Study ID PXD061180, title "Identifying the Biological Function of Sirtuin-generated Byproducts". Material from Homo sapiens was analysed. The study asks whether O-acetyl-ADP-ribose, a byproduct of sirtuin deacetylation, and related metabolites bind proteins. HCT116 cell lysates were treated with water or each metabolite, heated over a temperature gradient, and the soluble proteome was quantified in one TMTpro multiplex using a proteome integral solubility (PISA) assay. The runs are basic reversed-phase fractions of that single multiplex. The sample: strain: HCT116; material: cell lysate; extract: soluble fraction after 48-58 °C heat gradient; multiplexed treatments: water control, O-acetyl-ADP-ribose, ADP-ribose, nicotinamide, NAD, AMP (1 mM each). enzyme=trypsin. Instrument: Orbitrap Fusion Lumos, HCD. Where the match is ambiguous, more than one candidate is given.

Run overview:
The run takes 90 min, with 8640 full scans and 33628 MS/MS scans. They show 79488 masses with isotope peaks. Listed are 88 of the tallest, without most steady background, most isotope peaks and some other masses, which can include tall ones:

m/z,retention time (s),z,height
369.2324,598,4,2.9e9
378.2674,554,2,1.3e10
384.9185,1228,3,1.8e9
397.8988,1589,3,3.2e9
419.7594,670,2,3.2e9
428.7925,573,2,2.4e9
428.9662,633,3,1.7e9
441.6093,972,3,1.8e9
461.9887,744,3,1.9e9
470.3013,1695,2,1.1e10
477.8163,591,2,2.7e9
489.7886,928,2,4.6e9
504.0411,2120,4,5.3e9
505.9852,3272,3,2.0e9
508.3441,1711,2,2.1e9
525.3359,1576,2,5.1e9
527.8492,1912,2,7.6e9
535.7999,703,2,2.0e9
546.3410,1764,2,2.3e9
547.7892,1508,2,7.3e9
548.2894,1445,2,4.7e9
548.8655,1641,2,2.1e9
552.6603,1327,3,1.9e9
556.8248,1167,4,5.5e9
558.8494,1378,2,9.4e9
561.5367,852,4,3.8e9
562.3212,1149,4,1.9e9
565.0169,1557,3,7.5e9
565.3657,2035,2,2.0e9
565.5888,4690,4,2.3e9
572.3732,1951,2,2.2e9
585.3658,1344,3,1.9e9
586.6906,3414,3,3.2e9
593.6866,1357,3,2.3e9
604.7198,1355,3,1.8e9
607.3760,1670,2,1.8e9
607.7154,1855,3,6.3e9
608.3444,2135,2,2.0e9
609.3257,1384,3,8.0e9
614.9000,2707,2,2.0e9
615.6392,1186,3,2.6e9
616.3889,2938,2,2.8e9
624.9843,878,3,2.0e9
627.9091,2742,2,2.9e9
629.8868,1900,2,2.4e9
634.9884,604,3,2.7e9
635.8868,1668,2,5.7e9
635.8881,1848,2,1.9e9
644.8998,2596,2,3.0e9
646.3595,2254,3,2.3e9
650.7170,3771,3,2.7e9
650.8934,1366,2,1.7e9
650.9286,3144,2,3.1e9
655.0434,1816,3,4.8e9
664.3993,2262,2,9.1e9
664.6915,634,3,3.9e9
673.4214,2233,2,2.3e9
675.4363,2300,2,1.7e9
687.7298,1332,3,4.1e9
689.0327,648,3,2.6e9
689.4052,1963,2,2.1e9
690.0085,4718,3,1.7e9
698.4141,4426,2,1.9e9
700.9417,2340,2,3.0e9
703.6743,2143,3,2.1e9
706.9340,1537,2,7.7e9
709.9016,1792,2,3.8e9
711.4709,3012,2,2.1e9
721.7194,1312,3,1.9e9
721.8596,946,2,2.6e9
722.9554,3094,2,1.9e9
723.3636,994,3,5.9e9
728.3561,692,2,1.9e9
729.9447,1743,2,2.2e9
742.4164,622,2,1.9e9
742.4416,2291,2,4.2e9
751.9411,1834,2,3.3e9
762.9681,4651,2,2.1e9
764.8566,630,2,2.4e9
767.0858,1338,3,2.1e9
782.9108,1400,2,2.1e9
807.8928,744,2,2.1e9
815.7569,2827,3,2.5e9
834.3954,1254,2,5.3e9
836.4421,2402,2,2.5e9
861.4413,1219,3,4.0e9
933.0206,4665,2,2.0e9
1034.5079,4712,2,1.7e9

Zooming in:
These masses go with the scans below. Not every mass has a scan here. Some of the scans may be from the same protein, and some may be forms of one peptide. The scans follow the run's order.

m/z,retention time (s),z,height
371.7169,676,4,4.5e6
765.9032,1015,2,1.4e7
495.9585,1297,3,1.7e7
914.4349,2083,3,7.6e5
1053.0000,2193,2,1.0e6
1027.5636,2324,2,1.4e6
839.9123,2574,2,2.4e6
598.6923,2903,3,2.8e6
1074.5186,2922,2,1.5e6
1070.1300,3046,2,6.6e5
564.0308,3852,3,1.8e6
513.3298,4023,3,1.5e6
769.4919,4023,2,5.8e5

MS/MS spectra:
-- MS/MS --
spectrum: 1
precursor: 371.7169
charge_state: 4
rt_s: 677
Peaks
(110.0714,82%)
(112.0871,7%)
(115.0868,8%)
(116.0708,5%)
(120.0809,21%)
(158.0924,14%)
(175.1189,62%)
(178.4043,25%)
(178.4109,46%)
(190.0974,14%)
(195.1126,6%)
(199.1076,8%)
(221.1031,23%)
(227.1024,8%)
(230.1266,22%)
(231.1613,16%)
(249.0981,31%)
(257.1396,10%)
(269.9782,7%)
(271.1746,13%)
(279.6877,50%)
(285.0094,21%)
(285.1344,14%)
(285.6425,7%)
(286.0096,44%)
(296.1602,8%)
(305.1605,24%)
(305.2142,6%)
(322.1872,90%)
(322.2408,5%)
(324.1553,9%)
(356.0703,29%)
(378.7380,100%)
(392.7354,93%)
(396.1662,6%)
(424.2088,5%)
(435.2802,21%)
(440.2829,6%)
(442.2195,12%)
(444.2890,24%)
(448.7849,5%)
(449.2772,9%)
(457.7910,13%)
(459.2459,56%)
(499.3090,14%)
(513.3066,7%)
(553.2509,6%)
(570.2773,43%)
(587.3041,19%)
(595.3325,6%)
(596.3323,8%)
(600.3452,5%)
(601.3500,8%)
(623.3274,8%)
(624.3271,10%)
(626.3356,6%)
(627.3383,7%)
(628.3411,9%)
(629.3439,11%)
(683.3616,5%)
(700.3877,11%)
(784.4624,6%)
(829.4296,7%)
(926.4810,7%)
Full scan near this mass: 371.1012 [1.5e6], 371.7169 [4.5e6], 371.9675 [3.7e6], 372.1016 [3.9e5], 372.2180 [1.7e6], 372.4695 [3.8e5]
Leading candidate: [TMTpro]-RPPEIQHFR, very strong, 99%
Source protein: Histone-lysine N-methyltransferase EHMT2 (EHMT2, Q96KQ7)
Marked peaks: 110.0714 immonium H, 112.0871 immonium R-NH3, 120.0809 immonium F, 158.0924 y1-NH3, 175.1189 y1, 195.1126 int. PP, 199.1076 int. PE-CO, 227.1024 int. PE, 230.1266 y3++, 231.1613 b1++, 257.1396 int. HF-CO, 271.1746 b2-NH3++, 279.6877 b2++, 285.1344 int. HF, 285.6425 y4-NH3++, 305.1605 y2-NH3, 305.2142 whole tag, 322.1872 y2, 324.1553 int. PPE, 392.7354 b4++, 442.2195 y3-NH3, 449.2772 b5++, 459.2459 y3, 513.3066 b6++, 570.2773 y4-NH3, 587.3041 y4, 683.3616 y5-NH3, 700.3877 y5, 784.4624 b4, 829.4296 y6, 926.4810 y7

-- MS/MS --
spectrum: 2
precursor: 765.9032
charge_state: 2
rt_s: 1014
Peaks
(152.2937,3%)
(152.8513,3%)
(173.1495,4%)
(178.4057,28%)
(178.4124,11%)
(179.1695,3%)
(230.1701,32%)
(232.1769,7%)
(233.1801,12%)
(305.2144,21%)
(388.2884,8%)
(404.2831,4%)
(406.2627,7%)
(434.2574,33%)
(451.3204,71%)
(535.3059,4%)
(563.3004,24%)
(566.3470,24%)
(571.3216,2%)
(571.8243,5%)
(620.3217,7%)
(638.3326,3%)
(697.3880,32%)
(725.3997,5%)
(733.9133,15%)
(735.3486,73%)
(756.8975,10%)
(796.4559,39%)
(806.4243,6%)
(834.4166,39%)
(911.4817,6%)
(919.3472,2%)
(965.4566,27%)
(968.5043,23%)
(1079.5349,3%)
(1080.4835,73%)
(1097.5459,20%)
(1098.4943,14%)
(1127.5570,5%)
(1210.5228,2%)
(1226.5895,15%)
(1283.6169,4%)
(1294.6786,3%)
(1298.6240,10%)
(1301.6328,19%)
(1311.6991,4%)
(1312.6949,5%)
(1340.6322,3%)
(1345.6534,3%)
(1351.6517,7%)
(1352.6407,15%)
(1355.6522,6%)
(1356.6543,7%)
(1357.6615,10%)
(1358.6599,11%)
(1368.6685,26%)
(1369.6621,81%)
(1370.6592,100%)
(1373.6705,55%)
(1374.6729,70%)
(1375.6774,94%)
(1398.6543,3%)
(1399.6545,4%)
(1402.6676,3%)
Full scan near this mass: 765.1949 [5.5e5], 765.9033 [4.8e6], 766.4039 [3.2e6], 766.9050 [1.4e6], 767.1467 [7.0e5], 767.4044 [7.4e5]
Leading candidate: [TMTpro]-EEGDVMDK[TMTpro], very strong, 99%
Source protein: Pumilio homolog 1 (PUM1, Q14671)
Marked peaks: 305.2144 whole tag, 406.2627 a1, 434.2574 b1, 451.3204 y1, 535.3059 a2, 563.3004 b2, 566.3470 y2, 620.3217 b3, 697.3880 y3, 735.3486 b4, 756.8975 precursor-H2O++, 796.4559 y4, 806.4243 a5, 834.4166 b5, 911.4817 y5, 965.4566 b6, 968.5043 y6, 1079.5349 y7-H2O, 1080.4835 b7, 1097.5459 y7

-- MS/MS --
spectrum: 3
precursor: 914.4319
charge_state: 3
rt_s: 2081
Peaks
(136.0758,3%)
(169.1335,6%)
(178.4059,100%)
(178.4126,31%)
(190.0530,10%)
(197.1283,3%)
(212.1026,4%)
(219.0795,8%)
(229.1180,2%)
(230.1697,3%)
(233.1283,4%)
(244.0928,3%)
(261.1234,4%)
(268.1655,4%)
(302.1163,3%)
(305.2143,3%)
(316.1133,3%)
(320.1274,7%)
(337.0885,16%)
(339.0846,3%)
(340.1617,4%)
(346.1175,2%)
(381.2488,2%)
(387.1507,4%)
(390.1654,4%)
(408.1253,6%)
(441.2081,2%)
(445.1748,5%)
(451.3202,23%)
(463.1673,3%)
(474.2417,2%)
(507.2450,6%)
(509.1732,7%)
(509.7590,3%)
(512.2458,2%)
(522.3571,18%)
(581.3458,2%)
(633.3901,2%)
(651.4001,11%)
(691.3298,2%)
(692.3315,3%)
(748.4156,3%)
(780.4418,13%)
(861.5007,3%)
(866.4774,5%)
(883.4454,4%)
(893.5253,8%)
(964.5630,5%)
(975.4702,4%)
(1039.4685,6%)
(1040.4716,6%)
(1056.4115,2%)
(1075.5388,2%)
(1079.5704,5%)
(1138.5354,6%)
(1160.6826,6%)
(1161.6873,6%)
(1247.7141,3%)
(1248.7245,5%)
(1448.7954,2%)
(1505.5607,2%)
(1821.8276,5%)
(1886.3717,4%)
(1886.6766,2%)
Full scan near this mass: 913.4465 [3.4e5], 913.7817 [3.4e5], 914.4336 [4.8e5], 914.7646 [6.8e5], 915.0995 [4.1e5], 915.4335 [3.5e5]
Leading candidate: [Acetyl]-M[Oxidation]M[Oxidation]ATPNQTAC[Carbamidomethyl]NAESPVALEEAK[TMTpro], very strong, 99%
Source protein: Protein HEXIM2 (HEXIM2, Q96MH2)
Marked peaks: 190.0530 b1, 268.1655 int. PVA, 302.1163 int. M[Oxidation]AT-H2O, 305.2143 whole tag, 320.1274 int. M[Oxidation]AT, 337.0885 b2, 340.1617 int. PNQ, 346.1175 int. AC[Carbamidomethyl]N, 381.2488 int. PVAL, 408.1253 b3, 441.2081 int. TPNQ, 445.1748 b4-CH4SO, 451.3202 y1, 509.1732 b4, 512.2458 int. PNQTA, 522.3571 y2, 633.3901 y3-H2O, 651.4001 y3, 780.4418 y4, 893.5253 y5, 964.5630 y6, 1160.6826 y8, 1161.6873 y8 13C, 1247.7141 y9

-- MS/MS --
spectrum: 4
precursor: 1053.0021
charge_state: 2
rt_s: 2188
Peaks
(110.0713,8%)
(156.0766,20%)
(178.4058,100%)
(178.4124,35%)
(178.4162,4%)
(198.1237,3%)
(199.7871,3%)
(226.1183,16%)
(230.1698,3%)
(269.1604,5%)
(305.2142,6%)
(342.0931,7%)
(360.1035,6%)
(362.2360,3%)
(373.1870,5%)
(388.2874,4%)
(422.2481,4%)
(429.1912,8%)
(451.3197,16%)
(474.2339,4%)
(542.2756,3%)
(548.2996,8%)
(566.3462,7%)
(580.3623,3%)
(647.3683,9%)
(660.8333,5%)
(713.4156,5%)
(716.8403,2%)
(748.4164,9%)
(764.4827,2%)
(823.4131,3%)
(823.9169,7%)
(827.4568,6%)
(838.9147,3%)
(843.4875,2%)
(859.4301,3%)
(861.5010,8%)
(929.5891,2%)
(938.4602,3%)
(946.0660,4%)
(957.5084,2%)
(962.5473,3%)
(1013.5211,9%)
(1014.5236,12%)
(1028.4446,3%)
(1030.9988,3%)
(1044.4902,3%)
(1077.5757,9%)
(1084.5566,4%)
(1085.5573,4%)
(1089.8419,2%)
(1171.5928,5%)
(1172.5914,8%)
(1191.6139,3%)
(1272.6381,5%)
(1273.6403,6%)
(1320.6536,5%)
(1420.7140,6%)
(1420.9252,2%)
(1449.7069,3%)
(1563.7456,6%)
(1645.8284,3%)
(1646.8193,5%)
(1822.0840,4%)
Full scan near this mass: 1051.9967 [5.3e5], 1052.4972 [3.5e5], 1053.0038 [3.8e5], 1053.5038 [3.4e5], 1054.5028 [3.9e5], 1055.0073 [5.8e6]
Leading candidate: [TMTpro]-GADVTLTDNEENIC[Carbamidomethyl]LH, strong, 90%
Source protein: Histone-lysine N-methyltransferase EHMT2 (EHMT2, Q96KQ7)
Marked peaks: 110.0713 immonium H, 156.0766 y1, 269.1604 y2, 305.2142 whole tag, 362.2360 b1, 429.1912 y3, 542.2756 y4, 548.2996 b3, 647.3683 b4, 748.4164 b5, 843.4875 b6-H2O, 861.5010 b6, 962.5473 b7, 1028.4446 y8, 1044.4902 precursor-NH3++, 1077.5757 b8, 1191.6139 b9, 1320.6536 b10, 1449.7069 b11, 1563.7456 b12

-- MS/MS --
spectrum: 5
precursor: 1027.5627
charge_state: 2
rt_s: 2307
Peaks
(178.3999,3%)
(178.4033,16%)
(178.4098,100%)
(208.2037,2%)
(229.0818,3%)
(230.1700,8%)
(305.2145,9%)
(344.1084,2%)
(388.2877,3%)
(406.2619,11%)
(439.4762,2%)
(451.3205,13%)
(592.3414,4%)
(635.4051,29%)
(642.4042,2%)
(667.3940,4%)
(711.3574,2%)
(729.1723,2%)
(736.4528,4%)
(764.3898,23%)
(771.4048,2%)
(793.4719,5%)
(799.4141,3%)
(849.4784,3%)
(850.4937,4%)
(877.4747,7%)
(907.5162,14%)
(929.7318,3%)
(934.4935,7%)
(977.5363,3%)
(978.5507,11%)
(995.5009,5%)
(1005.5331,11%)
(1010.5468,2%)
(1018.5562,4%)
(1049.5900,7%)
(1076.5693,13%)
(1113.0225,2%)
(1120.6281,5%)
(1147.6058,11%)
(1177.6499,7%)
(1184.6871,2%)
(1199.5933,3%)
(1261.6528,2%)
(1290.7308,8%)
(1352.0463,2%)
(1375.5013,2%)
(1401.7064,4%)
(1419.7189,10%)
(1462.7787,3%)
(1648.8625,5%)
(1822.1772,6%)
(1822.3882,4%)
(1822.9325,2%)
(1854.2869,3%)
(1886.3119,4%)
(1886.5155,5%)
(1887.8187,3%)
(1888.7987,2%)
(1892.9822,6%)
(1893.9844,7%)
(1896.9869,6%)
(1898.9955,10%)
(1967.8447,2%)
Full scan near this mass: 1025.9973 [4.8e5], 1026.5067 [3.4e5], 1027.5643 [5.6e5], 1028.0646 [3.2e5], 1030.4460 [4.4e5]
Leading candidate: [TMTpro]-TWGDLGAAAGGGTPSK[TMTpro], very strong, 99%
Source protein: cAMP-dependent protein kinase type II-beta regulatory subunit (PRKAR2B, P31323)
Marked peaks: 305.2145 whole tag, 406.2619 b1, 451.3205 y1, 592.3414 b2, 635.4051 y3, 736.4528 y4, 764.3898 b4, 793.4719 y5, 849.4784 a5, 850.4937 y6, 877.4747 b5, 907.5162 y7, 934.4935 b6, 977.5363 a7, 978.5507 y8, 1005.5331 b7, 1018.5562 precursor-H2O++, 1049.5900 y9, 1076.5693 b8, 1120.6281 y10, 1147.6058 b9, 1177.6499 y11, 1261.6528 b11, 1290.7308 y12, 1401.7064 b13-H2O, 1419.7189 b13, 1462.7787 y14, 1648.8625 y15

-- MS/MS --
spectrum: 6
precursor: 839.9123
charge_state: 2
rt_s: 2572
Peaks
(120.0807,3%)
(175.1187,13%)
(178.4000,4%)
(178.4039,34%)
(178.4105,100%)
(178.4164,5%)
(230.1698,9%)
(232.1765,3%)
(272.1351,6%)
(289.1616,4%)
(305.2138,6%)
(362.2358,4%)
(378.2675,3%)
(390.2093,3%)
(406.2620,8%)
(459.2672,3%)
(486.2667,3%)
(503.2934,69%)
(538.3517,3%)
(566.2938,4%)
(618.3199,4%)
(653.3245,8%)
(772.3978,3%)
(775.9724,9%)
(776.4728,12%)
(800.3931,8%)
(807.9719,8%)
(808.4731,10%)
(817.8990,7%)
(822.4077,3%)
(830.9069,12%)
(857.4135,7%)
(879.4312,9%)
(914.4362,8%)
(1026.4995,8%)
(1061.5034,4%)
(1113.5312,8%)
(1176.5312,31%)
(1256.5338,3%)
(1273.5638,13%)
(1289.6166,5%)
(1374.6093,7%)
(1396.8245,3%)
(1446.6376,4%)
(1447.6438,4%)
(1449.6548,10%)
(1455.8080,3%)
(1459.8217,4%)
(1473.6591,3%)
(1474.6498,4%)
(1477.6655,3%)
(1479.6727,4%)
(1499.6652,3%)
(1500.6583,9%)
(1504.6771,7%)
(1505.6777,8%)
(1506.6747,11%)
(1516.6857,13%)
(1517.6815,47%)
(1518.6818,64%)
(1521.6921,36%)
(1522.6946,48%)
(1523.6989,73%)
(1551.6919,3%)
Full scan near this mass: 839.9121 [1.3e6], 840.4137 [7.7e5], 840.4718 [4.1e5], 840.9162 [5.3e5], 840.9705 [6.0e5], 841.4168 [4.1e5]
Leading candidate: [TMTpro]-TC[Carbamidomethyl]SFGGFDLTNR, very strong, 99%
Source protein: SAM and SH3 domain-containing protein 1 (SASH1, O94885)
Marked peaks: 120.0807 immonium F, 175.1187 y1, 272.1351 y2-NH3, 289.1616 y2, 305.2138 whole tag, 378.2675 a1, 390.2093 y3, 406.2620 b1, 486.2667 y4-NH3, 503.2934 y4, 566.2938 b2, 618.3199 y5, 653.3245 b3, 772.3978 a4, 800.3931 b4, 822.4077 y7, 830.9069 precursor-H2O++, 857.4135 b5, 879.4312 y8, 914.4362 b6, 1026.4995 y9, 1061.5034 b7, 1113.5312 y10, 1176.5312 b8, 1256.5338 y11-NH3, 1273.5638 y11, 1289.6166 b9

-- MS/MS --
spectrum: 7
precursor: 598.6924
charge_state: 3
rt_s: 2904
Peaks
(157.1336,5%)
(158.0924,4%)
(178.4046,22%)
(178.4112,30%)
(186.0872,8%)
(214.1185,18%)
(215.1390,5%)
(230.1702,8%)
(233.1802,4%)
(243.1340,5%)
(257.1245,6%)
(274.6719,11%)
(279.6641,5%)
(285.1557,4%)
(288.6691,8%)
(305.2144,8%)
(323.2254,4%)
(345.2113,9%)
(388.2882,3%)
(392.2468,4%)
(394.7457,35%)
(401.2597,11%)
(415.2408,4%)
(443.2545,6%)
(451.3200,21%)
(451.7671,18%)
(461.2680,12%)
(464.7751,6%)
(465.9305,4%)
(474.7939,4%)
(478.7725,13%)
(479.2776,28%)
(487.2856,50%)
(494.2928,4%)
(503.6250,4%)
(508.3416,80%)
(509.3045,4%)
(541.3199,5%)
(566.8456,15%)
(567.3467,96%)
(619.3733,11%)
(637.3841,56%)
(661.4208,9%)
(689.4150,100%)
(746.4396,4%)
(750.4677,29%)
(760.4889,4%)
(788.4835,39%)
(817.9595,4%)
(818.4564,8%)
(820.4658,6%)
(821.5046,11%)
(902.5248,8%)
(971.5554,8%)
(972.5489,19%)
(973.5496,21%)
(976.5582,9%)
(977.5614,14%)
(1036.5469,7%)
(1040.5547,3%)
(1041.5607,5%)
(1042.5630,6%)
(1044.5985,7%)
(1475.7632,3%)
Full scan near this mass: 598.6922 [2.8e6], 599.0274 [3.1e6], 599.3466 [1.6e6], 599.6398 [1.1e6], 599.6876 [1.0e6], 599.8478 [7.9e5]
Leading candidate: [TMTpro]-SSPLVNAALEGK[TMTpro], very strong, 99%
Source protein: von Willebrand factor A domain-containing protein 8 (VWA8, A3KMH1)
Marked peaks: 158.0924 int. NA-CO, 186.0872 int. NA, 214.1185 int. VN, 215.1390 int. LE-CO, 243.1340 int. LE, 257.1245 int. NAA, 285.1557 int. VNA, 305.2144 whole tag, 392.2468 b1, 451.3200 y1, 461.2680 b2-H2O, 479.2776 b2, 508.3416 y2, 619.3733 y3-H2O, 637.3841 y3, 661.4208 a4, 689.4150 b4, 750.4677 y4, 760.4889 a5, 788.4835 b5, 821.5046 y5, 902.5248 b6, 1044.5985 b8

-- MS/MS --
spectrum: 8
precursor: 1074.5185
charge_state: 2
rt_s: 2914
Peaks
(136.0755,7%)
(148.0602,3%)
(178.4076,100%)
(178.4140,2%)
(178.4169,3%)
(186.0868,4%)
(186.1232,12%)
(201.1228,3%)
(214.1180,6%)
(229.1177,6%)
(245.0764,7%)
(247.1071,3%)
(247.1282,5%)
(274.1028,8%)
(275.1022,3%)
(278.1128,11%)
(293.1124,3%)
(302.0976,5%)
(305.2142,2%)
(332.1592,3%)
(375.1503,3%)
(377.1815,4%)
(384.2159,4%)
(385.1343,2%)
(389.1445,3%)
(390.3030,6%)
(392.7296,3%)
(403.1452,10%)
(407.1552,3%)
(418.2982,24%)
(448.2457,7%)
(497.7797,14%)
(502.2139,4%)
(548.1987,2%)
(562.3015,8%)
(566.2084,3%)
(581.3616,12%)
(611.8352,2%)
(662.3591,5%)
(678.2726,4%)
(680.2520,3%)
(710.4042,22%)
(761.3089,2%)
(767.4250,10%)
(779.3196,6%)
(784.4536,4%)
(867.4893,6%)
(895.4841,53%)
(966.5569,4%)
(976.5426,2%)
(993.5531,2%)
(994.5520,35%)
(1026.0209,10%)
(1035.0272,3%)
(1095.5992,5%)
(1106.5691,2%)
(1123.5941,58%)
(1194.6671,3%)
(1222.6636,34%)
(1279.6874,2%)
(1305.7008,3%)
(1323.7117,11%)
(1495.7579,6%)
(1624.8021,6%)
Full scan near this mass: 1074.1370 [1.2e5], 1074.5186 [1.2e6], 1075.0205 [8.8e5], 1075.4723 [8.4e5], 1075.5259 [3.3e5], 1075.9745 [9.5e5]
Leading candidate: [TMTpro]-IYEGQVEVTGDEYNVE, very strong, 99%
Source protein: Large ribosomal subunit protein uL18 (RPL5, P46777)
Marked peaks: 136.0755 immonium Y, 148.0602 y1, 186.0868 int. GQ, 186.1232 int. NV-CO, 201.1228 int. VT, 214.1180 int. NV, 229.1177 y2-H2O, 245.0764 int. DE, 247.1282 y2, 274.1028 int. TGD, 275.1022 int. YE-H2O, 278.1128 int. YN, 293.1124 int. YE, 302.0976 int. GDE, 305.2142 whole tag, 377.1815 int. YNV, 389.1445 int. EYN-H2O, 390.3030 a1, 403.1452 int. TGDE, 407.1552 int. EYN, 418.2982 b1, 581.3616 b2, 710.4042 b3, 767.4250 b4, 867.4893 a5, 895.4841 b5, 966.5569 a6, 976.5426 b6-H2O, 994.5520 b6, 1095.5992 a7, 1106.5691 b7-NH3, 1123.5941 b7, 1194.6671 a8, 1222.6636 b8, 1305.7008 b9-H2O, 1323.7117 b9, 1495.7579 b11, 1624.8021 b12

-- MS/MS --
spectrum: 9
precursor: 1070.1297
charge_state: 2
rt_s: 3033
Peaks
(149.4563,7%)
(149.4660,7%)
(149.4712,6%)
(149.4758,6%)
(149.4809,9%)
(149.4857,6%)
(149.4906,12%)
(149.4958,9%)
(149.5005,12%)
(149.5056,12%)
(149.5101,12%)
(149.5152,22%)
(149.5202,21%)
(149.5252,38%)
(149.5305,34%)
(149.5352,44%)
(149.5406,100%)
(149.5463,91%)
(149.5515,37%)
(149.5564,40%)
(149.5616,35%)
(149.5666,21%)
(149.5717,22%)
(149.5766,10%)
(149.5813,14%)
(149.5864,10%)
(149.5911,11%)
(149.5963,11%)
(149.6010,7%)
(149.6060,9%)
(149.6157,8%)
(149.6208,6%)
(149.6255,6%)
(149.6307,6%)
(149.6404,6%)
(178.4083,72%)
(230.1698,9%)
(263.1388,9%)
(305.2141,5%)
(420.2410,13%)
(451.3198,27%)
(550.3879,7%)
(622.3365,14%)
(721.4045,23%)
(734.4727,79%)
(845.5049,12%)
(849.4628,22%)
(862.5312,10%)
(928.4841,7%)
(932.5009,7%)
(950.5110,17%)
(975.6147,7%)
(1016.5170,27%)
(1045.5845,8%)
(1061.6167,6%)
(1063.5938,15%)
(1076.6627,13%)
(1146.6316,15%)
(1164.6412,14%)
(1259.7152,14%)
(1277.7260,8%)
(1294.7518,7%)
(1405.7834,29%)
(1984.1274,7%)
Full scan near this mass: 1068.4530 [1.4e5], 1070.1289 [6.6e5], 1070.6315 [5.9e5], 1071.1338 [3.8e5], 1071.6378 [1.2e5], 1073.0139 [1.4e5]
Leading candidate: [TMTpro]-DTTVQTLTLQPSVK[TMTpro], very strong, 99%
Source protein: von Willebrand factor A domain-containing protein 8 (VWA8, A3KMH1)
Marked peaks: 305.2141 whole tag, 420.2410 b1, 451.3198 y1, 550.3879 y2, 622.3365 b3, 721.4045 b4, 734.4727 y4, 845.5049 y5-NH3, 849.4628 b5, 862.5312 y5, 932.5009 b6-H2O, 950.5110 b6, 975.6147 y6, 1045.5845 b7-H2O, 1061.6167 precursor-NH3++, 1063.5938 b7, 1076.6627 y7, 1146.6316 b8-H2O, 1164.6412 b8, 1259.7152 b9-H2O, 1277.7260 b9, 1405.7834 b10

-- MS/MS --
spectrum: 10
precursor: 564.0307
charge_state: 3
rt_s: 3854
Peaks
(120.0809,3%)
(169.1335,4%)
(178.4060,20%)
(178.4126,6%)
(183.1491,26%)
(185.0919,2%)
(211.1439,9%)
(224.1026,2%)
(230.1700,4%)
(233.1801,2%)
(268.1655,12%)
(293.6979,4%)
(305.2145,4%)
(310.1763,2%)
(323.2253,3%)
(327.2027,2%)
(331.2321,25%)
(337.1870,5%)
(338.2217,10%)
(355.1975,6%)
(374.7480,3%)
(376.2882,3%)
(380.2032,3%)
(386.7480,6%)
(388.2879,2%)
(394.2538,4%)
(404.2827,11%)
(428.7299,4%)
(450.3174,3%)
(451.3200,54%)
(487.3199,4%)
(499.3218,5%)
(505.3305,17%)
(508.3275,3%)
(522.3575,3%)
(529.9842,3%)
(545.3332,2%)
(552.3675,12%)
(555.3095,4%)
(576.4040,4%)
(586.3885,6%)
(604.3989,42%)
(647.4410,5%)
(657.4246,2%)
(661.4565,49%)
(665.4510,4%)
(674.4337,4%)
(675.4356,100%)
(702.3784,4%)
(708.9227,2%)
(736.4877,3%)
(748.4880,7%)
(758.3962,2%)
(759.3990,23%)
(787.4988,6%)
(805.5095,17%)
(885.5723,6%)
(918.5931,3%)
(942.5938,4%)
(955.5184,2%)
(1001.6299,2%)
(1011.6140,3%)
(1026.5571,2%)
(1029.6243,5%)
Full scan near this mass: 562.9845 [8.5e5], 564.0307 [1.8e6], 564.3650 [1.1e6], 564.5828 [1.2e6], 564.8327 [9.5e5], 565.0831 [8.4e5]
Leading candidate: [TMTpro]-VTVAPLGSPLK[TMTpro], very strong, 99%
Source protein: von Willebrand factor A domain-containing protein 8 (VWA8, A3KMH1)
Marked peaks: 183.1491 int. PL-CO, 185.0919 int. SP, 211.1439 int. PL, 268.1655 int. VAP, 305.2145 whole tag, 331.2321 y3++, 355.1975 int. PLGS, 374.7480 y4++, 376.2882 a1, 394.2538 y5-H2O++, 404.2827 b1, 451.3200 y1, 487.3199 b2-H2O, 499.3218 y7-H2O++, 505.3305 b2, 508.3275 y7++, 576.4040 a3, 586.3885 b3-H2O, 604.3989 b3, 647.4410 a4, 657.4246 b4-H2O, 661.4565 y3, 675.4356 b4, 748.4880 y4, 787.4988 y5-H2O, 805.5095 y5, 885.5723 b6, 918.5931 y6, 942.5938 b7, 1001.6299 a8, 1011.6140 b8-H2O, 1029.6243 b8

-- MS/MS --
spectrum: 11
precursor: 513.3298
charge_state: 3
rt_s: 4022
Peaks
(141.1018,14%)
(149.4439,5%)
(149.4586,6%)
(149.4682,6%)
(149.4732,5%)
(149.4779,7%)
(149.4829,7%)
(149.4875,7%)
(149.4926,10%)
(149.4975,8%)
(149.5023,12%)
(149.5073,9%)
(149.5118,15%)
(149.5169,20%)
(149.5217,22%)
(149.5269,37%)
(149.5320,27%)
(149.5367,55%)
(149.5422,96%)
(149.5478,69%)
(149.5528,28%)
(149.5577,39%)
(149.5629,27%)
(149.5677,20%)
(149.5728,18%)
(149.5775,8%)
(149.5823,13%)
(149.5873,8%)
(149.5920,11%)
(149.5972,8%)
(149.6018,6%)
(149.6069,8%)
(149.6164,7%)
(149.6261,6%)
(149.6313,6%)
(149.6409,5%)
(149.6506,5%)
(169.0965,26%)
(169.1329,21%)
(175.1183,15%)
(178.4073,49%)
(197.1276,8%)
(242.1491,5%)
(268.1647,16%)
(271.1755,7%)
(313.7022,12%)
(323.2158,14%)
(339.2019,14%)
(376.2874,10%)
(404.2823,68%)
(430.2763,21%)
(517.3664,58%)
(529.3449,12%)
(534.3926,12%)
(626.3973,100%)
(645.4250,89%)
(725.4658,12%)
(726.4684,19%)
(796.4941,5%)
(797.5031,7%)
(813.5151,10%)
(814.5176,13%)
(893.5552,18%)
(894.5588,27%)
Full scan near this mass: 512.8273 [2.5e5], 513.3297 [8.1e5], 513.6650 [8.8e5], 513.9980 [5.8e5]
Leading candidate: [TMTpro]-VLQPAVPVAALR, very strong, 99%
Source protein: F-box/LRR-repeat protein 8 (FBXL8, Q96CD0)
Marked peaks: 175.1183 y1, 242.1491 int. VAA, 268.1647 int. PAV, 271.1755 y2-NH3, 313.7022 y6++, 339.2019 int. LQP, 376.2874 a1, 404.2823 b1, 430.2763 y4, 517.3664 b2, 529.3449 y5, 626.3973 y6, 645.4250 b3, 725.4658 y7, 813.5151 b5, 893.5552 y9

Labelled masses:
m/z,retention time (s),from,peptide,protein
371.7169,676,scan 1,[TMTpro]-RPPEIQHFR,EHMT2
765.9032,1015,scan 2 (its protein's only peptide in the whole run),[TMTpro]-EEGDVMDK[TMTpro],PUM1 (rests on one peptide)
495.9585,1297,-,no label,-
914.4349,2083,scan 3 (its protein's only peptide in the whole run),[Acetyl]-M[Oxidation]M[Oxidation]ATPNQTAC[Carbamidomethyl]NAESPVALEEAK[TMTpro],HEXIM2 (rests on one peptide)
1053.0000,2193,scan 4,[TMTpro]-GADVTLTDNEENIC[Carbamidomethyl]LH,EHMT2
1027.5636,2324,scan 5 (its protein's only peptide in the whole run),[TMTpro]-TWGDLGAAAGGGTPSK[TMTpro],PRKAR2B (rests on one peptide)
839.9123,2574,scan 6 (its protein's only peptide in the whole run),[TMTpro]-TC[Carbamidomethyl]SFGGFDLTNR,SASH1 (rests on one peptide)
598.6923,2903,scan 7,[TMTpro]-SSPLVNAALEGK[TMTpro],VWA8
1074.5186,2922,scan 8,[TMTpro]-IYEGQVEVTGDEYNVE,RPL5
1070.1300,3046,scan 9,[TMTpro]-DTTVQTLTLQPSVK[TMTpro],VWA8
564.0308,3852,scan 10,[TMTpro]-VTVAPLGSPLK[TMTpro],VWA8
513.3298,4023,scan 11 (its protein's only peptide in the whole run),[TMTpro]-VLQPAVPVAALR,FBXL8 (rests on one peptide)
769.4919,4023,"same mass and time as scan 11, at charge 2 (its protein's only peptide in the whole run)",[TMTpro]-VLQPAVPVAALR,FBXL8 (rests on one peptide)

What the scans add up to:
- Scans 1 and 4: 2 peptides of Histone-lysine N-methyltransferase EHMT2 (EHMT2, Q96KQ7). These scans cover residues 201-209 and 808-823 of its 1210 residues.
- Scans 7, 9 and 10: 3 peptides of von Willebrand factor A domain-containing protein 8 (VWA8, A3KMH1). These scans cover residues 498-509, 810-823 and 1169-1179 of its 1905 residues.